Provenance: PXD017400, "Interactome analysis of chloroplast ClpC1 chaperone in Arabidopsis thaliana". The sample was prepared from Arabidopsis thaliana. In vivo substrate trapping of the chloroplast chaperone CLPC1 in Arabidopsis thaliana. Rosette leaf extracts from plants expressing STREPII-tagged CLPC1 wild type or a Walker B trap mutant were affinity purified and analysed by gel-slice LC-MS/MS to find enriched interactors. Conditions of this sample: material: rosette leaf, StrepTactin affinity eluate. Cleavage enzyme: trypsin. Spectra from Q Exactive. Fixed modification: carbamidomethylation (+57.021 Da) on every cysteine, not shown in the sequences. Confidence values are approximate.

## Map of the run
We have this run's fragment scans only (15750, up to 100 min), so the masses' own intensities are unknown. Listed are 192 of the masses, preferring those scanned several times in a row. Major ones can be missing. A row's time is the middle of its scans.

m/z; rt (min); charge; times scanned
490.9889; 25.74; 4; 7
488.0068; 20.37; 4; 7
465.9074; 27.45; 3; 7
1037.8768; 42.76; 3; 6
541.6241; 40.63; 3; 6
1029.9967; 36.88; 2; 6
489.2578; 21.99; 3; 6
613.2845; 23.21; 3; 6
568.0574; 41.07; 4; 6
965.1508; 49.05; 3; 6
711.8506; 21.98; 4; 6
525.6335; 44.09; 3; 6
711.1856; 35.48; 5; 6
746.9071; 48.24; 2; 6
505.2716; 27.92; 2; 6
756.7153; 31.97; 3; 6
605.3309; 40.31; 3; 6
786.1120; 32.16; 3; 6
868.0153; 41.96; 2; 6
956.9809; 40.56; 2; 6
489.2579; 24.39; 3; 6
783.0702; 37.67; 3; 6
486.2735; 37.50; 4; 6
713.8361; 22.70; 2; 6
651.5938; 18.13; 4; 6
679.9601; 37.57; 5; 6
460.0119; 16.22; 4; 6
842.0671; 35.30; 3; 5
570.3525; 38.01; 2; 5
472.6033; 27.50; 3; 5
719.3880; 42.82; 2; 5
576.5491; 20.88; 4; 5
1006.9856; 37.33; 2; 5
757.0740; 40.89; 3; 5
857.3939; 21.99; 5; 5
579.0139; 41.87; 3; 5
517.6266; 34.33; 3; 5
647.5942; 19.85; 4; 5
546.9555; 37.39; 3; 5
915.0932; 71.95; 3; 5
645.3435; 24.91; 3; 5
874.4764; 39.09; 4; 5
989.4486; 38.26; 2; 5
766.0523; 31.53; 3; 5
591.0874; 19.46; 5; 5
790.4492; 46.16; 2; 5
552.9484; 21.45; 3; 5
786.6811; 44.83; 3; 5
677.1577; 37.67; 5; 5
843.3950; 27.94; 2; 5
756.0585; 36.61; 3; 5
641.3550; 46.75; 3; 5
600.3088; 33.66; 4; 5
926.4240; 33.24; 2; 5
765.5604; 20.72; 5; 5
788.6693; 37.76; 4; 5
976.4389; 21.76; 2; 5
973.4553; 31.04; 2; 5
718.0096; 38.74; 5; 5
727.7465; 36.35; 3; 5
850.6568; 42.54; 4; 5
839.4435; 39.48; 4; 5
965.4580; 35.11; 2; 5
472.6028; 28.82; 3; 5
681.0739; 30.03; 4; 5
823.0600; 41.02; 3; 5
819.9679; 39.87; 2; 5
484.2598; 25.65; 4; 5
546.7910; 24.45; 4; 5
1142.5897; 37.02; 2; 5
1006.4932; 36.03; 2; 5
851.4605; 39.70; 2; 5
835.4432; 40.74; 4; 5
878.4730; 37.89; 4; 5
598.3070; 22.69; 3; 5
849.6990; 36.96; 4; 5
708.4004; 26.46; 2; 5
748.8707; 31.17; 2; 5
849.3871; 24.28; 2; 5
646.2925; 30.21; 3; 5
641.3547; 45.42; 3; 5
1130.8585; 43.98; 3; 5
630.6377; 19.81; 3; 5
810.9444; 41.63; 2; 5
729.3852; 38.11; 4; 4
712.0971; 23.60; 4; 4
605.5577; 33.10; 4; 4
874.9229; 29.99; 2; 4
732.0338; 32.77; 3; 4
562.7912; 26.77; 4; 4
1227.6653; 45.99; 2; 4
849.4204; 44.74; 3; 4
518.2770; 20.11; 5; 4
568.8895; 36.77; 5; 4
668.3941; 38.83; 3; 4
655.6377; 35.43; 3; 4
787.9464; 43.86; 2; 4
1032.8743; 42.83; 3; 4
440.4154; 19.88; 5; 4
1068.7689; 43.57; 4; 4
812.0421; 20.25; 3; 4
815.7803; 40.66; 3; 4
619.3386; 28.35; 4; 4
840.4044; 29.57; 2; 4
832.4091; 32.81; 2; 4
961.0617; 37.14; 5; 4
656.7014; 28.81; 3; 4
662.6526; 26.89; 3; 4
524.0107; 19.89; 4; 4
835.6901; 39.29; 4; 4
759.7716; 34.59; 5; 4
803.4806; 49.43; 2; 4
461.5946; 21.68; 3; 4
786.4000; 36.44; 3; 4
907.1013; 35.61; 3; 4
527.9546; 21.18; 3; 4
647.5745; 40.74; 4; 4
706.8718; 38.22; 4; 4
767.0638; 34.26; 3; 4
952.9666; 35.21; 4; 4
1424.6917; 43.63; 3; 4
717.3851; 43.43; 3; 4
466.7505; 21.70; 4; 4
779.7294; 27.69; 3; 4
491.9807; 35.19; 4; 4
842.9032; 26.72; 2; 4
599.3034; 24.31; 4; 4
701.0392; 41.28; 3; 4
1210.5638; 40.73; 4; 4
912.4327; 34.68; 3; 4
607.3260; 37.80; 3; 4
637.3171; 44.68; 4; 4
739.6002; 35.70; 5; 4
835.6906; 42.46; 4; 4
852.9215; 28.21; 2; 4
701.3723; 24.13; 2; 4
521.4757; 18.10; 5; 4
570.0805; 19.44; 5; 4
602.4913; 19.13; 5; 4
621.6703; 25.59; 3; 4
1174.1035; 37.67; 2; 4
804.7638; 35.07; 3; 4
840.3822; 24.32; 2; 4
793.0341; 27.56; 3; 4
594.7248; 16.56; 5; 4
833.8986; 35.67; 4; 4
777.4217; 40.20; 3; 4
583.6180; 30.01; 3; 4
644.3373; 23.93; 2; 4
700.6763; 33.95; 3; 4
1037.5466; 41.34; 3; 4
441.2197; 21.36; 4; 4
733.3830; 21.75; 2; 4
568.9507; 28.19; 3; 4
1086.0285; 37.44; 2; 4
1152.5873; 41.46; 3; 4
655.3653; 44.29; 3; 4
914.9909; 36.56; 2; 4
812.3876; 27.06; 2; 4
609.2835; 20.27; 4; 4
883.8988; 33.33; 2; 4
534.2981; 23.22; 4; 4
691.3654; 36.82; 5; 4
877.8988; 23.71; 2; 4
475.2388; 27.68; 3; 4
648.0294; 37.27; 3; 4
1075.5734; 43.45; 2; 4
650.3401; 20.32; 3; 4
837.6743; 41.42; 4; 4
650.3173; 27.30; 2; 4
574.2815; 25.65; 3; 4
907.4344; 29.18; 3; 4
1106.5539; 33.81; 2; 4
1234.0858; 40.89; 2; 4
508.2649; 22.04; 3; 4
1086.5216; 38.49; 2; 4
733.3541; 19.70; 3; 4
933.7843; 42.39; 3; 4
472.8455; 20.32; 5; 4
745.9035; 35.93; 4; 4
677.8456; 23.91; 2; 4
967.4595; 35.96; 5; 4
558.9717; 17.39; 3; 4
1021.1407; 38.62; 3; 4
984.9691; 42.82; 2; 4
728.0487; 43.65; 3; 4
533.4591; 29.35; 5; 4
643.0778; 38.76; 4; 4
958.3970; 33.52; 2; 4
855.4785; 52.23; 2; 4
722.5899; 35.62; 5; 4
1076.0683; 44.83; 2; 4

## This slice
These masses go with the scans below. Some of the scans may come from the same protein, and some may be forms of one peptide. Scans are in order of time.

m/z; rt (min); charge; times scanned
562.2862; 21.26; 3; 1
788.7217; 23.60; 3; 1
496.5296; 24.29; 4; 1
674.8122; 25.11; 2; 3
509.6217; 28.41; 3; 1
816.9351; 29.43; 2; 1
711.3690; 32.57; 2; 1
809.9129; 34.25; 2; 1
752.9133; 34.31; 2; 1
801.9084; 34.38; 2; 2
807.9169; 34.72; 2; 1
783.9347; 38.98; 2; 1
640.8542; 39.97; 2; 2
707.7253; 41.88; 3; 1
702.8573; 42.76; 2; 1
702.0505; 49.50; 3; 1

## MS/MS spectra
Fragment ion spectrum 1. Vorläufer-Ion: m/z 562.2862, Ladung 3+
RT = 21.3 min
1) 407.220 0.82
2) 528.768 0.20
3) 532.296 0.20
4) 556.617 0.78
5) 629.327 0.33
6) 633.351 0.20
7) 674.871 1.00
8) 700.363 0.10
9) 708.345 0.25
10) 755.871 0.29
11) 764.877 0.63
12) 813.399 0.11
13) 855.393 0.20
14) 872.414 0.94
Labelled peaks:
* 407.22 = y6^2
* 528.77 = y9^2
* 764.88 = y13^2
* 629.33 = b5
* 700.36 = b6
* 872.41 = b8
* 755.87 = b13^2
* 532.30 = y4-NH3
* 633.35 = y5-NH3
* 855.39 = b8-NH3
* 556.62 = prec-NH3^3
Peptide: RLTEEAGDYTAFRR (confidence 0.90)
Protein: DEAD-box ATP-dependent RNA helicase 3, chloroplastic (RH3, Q8L7S8)

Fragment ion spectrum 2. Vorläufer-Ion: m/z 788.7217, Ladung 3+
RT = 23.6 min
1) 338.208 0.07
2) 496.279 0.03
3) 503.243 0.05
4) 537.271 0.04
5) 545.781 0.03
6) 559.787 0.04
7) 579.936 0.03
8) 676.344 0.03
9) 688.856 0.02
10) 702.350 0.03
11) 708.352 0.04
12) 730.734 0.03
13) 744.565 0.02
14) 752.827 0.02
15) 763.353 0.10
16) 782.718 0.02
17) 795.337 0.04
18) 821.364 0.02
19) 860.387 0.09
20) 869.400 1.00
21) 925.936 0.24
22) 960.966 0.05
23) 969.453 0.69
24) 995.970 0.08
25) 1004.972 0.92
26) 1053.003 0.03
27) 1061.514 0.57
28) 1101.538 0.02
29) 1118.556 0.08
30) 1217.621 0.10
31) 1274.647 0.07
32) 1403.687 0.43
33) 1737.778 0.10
Labelled peaks:
* 795.34 = y7
* 763.35 = y13^2
* 1737.78 = y15
* 869.40 = y15^2
* 925.94 = y16^2
* 969.45 = y17^2
* 1004.97 = y18^2
* 1061.51 = y19^2
* 860.39 = y15-H2O^2
* 995.97 = y18-H2O^2
* 1053.00 = y19-NH3^2
* 338.21 = b3-H2O
* 496.28 = b5-H2O
* 782.72 = prec-H2O^3
Peptide: ELLASLPDESKRTEEEESSSK (confidence 0.90)
Protein: 26S proteasome non-ATPase regulatory subunit 4 homolog (RPN10, P55034)

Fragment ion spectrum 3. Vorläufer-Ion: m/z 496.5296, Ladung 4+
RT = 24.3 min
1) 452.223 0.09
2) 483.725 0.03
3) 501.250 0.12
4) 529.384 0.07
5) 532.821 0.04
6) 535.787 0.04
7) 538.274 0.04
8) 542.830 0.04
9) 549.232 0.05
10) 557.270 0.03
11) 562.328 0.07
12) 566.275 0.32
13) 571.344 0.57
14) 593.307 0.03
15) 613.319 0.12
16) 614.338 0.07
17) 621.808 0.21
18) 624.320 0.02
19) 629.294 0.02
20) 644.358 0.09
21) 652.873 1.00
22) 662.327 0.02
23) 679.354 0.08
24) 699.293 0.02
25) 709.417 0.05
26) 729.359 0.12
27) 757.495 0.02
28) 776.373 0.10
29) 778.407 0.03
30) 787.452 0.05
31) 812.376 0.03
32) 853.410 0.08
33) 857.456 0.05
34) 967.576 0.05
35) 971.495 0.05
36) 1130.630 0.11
Labelled peaks:
* 529.38 = y4
* 757.50 = y6
* 542.83 = y9^2
* 571.34 = y10^2
* 652.87 = y11^2
* 709.42 = y12^2
* 452.22 = b4
* 566.28 = b5
* 679.35 = b6
* 562.33 = y10-H2O^2
* 644.36 = y11-NH3^2
* 549.23 = b5-NH3
* 662.33 = b6-NH3
* 538.27 = a5
Peptide: HLSNNIYGGNRLDILKR (confidence 0.90)
Protein: Starch synthase 2, chloroplastic/amyloplastic (SS2, Q9MAC8)

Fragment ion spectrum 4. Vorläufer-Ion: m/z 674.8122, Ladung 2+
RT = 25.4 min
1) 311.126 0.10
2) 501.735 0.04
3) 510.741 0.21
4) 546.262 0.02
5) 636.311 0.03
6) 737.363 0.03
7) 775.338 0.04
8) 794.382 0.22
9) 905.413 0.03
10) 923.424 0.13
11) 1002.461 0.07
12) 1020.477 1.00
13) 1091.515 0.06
Labelled peaks:
* 636.31 = y5
* 737.36 = y6
* 794.38 = y7
* 923.42 = y8
* 1020.48 = y9
* 510.74 = y9^2
* 1091.52 = y10
* 546.26 = y10^2
* 905.41 = y8-H2O
* 1002.46 = y9-H2O
* 501.74 = y9-H2O^2
Peptide: [Acetyl]-AGSAPEGTQFDAR (confidence 0.99)
Protein: Eukaryotic initiation factor 4A-1 (EIF4A1, P41376)

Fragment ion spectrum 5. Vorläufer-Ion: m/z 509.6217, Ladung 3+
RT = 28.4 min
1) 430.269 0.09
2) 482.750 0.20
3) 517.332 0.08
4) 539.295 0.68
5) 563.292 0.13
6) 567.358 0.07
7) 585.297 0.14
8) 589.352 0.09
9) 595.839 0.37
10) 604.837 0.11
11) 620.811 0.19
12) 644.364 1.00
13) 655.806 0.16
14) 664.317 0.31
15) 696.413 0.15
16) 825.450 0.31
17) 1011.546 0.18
Labelled peaks:
* 482.75 = y8^2
* 539.30 = y9^2
* 595.84 = y10^2
* 644.36 = y11^2
Peptide: [Gln->pyro-Glu]-QKPIINFADSVRR (confidence 0.90)
Protein: Protein transport protein SEC31 homolog B (SEC31B, Q8L611)

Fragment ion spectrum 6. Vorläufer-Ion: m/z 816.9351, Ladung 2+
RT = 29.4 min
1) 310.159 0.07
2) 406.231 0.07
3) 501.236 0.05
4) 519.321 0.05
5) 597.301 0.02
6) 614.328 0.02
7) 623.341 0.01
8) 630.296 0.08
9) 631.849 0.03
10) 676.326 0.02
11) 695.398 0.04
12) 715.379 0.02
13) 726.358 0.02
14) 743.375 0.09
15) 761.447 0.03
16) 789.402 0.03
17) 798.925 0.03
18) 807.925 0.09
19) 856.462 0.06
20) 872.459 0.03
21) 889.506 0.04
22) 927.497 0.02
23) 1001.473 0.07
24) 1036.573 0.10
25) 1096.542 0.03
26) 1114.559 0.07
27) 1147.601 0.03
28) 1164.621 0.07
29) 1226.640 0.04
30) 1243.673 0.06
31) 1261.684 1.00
Labelled peaks:
* 406.23 = y4
* 519.32 = y5
* 761.45 = y7
* 889.51 = y8
* 1036.57 = y9
* 1164.62 = y10
* 1261.68 = y11
* 695.40 = y12^2
* 597.30 = b5
* 1001.47 = b8
* 501.24 = b8^2
* 1114.56 = b9
* 614.33 = b10^2
* 1147.60 = y10-NH3
* 1243.67 = y11-H2O
* 726.36 = b6-H2O
* 1096.54 = b9-H2O
* 807.93 = prec-H2O^2
* 630.30 = int. PQFQE
* 743.38 = int. PQFQEI
Peptide: [Formyl]-TNKPQFQEIIASTK (confidence 0.70) or T[Formyl]NKPQFQEIIASTK (confidence 0.15)
Same sequence; the site is what is uncertain.
Protein: ATP synthase subunit alpha, chloroplastic (atpA, P56757)

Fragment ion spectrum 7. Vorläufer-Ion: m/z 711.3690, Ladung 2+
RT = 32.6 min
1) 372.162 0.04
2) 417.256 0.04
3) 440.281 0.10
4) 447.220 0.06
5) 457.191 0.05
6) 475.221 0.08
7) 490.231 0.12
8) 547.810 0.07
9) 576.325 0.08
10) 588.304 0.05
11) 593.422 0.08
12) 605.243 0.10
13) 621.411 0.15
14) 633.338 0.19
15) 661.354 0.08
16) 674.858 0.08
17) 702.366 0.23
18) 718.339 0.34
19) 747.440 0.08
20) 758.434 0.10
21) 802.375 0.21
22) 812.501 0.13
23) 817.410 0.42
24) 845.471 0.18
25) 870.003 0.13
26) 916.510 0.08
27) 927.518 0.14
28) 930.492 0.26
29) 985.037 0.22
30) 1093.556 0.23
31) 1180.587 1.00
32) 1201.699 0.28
Labelled peaks:
* 490.23 = y4
* 718.34 = y6
* 817.41 = y7
* 930.49 = y8
* 1093.56 = y9
* 1180.59 = y10
* 475.22 = b4-NH3
* 588.30 = b5-NH3
* 702.37 = prec-H2O^2
Peptide: QISYLVLDEADR (confidence 0.99)
Protein: DEAD-box ATP-dependent RNA helicase 14 (RH14, Q8H136)

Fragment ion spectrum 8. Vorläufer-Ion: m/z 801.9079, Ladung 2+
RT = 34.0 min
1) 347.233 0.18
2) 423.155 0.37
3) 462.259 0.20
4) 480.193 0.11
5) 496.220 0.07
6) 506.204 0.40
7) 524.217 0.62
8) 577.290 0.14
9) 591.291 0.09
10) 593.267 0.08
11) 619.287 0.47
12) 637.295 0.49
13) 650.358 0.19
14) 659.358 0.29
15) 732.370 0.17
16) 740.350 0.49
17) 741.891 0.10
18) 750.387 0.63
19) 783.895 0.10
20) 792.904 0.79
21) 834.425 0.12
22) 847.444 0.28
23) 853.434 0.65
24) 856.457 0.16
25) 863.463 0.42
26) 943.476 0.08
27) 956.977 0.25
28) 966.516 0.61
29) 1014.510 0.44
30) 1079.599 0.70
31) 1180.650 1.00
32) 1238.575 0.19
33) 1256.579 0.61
Labelled peaks:
* 347.23 = y3
* 462.26 = y4
* 577.29 = y5
* 740.35 = y6
* 853.43 = y7
* 966.52 = y8
* 1079.60 = y9
* 1180.65 = y10
* 659.36 = y11^2
* 524.22 = b4
* 637.30 = b5
* 750.39 = b6
* 863.46 = b7
* 1256.58 = b10
* 650.36 = y11-H2O^2
* 506.20 = b4-H2O
* 619.29 = b5-H2O
* 732.37 = b6-H2O
* 1238.58 = b10-H2O
* 496.22 = a4
* 792.90 = prec-H2O^2
Peptide: [Formyl]-EQHTLIIYDDLSK (confidence 0.80)
Protein: ATP synthase subunit alpha, chloroplastic (atpA, P56757), if the peptide is right

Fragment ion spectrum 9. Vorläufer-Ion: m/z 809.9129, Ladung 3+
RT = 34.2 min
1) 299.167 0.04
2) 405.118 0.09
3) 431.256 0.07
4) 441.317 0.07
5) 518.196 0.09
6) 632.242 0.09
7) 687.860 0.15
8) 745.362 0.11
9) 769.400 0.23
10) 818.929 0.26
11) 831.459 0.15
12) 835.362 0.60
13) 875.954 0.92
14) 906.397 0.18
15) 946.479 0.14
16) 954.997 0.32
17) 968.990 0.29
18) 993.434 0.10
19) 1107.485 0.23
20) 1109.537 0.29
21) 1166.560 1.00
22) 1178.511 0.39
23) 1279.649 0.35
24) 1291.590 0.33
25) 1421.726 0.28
Labelled peaks: none
Peptide: not identified
A peptide near this m/z would explain some peaks: VVAALGYDNGIFAPGR, 2+, precursor 810.43. Ions: y9 946.48, y10 1109.54, y11 1166.56, y12 1279.65, y14 1421.73

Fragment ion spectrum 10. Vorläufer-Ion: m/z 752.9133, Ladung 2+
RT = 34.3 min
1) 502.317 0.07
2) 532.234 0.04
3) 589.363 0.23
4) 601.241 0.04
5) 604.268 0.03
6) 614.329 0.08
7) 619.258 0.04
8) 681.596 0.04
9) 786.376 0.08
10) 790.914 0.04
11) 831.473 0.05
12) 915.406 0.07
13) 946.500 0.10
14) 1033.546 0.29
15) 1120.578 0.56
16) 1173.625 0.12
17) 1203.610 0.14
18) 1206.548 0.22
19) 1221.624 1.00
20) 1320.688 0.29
Labelled peaks:
* 502.32 = y4
* 589.36 = y5
* 831.47 = y7
* 946.50 = y8
* 1033.55 = y9
* 1120.58 = y10
* 1221.62 = y11
* 1320.69 = y12
* 1203.61 = y11-H2O
Peptide: ALVTSSDEISLEKL (confidence 0.99)
Protein: Methylthioalkylmalate synthase 1, chloroplastic (MAM1, Q9FG67)

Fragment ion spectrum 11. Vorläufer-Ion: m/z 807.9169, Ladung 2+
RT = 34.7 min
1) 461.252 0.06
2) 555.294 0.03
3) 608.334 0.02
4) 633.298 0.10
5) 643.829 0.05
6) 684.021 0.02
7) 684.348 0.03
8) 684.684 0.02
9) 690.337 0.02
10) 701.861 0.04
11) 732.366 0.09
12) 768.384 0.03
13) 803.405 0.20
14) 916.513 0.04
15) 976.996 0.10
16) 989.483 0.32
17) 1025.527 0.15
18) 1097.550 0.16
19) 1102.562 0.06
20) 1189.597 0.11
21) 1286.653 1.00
Labelled peaks:
* 461.25 = y4
* 633.30 = y6
* 732.37 = y7
* 803.41 = y8
* 989.48 = y9
* 1102.56 = y10
* 1189.60 = y11
* 1286.65 = y12
* 643.83 = y12^2
* 608.33 = b6-H2O
* 555.29 = int. PSIWA
Peptide: TNIPSIWAVGDATNR (confidence 0.99)
Protein: Glutathione reductase, cytosolic (At3g24170, P48641)

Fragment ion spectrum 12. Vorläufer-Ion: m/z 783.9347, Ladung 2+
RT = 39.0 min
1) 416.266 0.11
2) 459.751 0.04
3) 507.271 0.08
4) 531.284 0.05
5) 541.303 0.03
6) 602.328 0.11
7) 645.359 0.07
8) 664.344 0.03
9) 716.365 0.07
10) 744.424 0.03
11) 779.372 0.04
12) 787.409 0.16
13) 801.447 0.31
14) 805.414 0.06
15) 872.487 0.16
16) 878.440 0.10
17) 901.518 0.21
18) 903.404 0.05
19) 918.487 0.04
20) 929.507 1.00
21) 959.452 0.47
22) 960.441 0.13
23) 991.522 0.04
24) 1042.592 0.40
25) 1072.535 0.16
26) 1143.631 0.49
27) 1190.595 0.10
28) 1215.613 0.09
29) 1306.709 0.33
Labelled peaks:
* 645.36 = y5
* 744.42 = y6
* 801.45 = y7
* 872.49 = y8
* 929.51 = y9
* 1042.59 = y10
* 1143.63 = y11
* 1306.71 = y12
Peptide: LFYTLGAGVIEEVR (confidence 0.99)
Protein: Oligouridylate-binding protein 1A (UBP1A, Q9SYG4)
Another precursor seems to contribute: VQLAETYLSQAALGDANADAIGR, 3+, precursor 783.07. Ions: b5 541.30, y6 602.33, y8 787.41, b7 805.41, y10 959.45, y11 1072.54

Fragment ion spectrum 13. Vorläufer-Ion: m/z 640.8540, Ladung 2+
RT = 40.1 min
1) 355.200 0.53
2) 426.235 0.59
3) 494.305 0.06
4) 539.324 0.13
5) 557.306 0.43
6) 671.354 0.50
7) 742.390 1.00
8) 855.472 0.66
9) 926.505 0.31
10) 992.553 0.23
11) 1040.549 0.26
Labelled peaks:
* 557.31 = y5
* 671.35 = y6
* 742.39 = y7
* 855.47 = y8
* 926.51 = y9
* 1040.55 = y10
* 355.20 = b3
* 426.24 = b4
* 539.32 = b5
Peptide: [Formyl]-VINALANPIDGR (confidence 0.90)
Protein: ATP synthase subunit alpha, chloroplastic (atpA, P56757)

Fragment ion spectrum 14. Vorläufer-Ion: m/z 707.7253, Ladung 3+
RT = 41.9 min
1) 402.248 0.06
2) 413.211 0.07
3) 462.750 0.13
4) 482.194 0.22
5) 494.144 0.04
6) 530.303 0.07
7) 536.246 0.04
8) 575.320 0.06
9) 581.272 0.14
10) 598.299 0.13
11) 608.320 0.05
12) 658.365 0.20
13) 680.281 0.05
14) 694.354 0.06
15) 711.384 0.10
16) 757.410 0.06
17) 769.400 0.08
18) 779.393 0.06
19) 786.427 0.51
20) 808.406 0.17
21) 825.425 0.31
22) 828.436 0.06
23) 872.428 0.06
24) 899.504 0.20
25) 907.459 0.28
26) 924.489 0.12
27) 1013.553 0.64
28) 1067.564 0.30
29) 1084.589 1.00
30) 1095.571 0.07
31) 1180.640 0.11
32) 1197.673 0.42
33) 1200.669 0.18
Labelled peaks:
* 402.25 = y3
* 530.30 = y4
* 658.37 = y5
* 786.43 = y6
* 899.50 = y7
* 1013.55 = y8
* 1084.59 = y9
* 1197.67 = y10
* 598.30 = b6
* 711.38 = b7
* 825.43 = b8
* 924.49 = b9
* 769.40 = y6-NH3
* 1067.56 = y9-NH3
* 1180.64 = y10-NH3
* 482.19 = b5-NH3
* 581.27 = b6-NH3
* 694.35 = b7-NH3
* 808.41 = b8-NH3
* 907.46 = b9-NH3
Peptide: QNANAVLNVIANLQQQNLR (confidence 0.99)
Protein: Aspartyl protease AED3 (AED3, O04496)

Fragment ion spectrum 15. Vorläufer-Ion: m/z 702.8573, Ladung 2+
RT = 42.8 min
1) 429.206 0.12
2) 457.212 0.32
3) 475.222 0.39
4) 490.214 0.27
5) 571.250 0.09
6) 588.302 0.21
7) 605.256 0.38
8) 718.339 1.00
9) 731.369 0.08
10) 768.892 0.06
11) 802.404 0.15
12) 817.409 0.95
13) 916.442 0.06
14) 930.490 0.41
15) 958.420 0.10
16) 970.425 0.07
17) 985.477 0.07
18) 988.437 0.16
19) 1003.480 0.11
Against scan 7, this peptide measures about 17.02 Da lighter. The peaks in common include scan 7's y6, y7 and y8.
Labelled peaks:
* 605.26 = y5
* 718.34 = y6
* 817.41 = y7
* 930.49 = y8
* 475.22 = b4
* 588.30 = b5
* 457.21 = b4-H2O
Peptide: [Gln->pyro-Glu]-QISYLVLDEADR (confidence 0.90)
Protein: DEAD-box ATP-dependent RNA helicase 14 (RH14, Q8H136)

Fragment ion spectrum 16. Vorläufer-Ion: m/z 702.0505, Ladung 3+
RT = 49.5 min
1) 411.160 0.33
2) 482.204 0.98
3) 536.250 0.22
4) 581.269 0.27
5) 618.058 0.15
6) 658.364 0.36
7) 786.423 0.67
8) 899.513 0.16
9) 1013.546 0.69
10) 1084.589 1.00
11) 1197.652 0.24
Against scan 14, this peptide measures about 17.02 Da lighter. The peaks in common include scan 14's y5, y6, y7, y8, y9 and y10. Shifted by that mass: that scan's b6 to 581.27.
Labelled peaks:
* 658.36 = y5
* 786.42 = y6
* 899.51 = y7
* 1013.55 = y8
* 1084.59 = y9
* 1197.65 = y10
* 411.16 = b4
* 482.20 = b5
* 581.27 = b6
Peptide: [Gln->pyro-Glu]-QNANAVLNVIANLQQQNLR (confidence 0.99)
Protein: Aspartyl protease AED3 (AED3, O04496)

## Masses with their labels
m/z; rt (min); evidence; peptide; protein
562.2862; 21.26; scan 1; RLTEEAGDYTAFRR; RH3
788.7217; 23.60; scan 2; ELLASLPDESKRTEEEESSSK; RPN10
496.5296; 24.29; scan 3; HLSNNIYGGNRLDILKR; SS2
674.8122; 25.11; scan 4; [Acetyl]-AGSAPEGTQFDAR; EIF4A1
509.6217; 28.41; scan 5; [Gln->pyro-Glu]-QKPIINFADSVRR; SEC31B
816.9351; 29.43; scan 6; [Formyl]-TNKPQFQEIIASTK (site uncertain); atpA
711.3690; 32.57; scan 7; QISYLVLDEADR; RH14
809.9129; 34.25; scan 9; unknown; -
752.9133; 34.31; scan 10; ALVTSSDEISLEKL; MAM1
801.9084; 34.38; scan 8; [Formyl]-EQHTLIIYDDLSK (uncertain); atpA, if the peptide is right
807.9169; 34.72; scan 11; TNIPSIWAVGDATNR; At3g24170
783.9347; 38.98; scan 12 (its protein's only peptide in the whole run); LFYTLGAGVIEEVR; UBP1A (rests on one peptide)
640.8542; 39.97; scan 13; [Formyl]-VINALANPIDGR; atpA
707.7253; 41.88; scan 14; QNANAVLNVIANLQQQNLR; AED3
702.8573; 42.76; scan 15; [Gln->pyro-Glu]-QISYLVLDEADR; RH14
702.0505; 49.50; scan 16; [Gln->pyro-Glu]-QNANAVLNVIANLQQQNLR; AED3

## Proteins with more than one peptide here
- Scans 6 and 13: 2 peptides of ATP synthase subunit alpha, chloroplastic (atpA, P56757). These scans cover residues 108-119 and 467-480 of its 507 residues. Scan 8 may belong here too.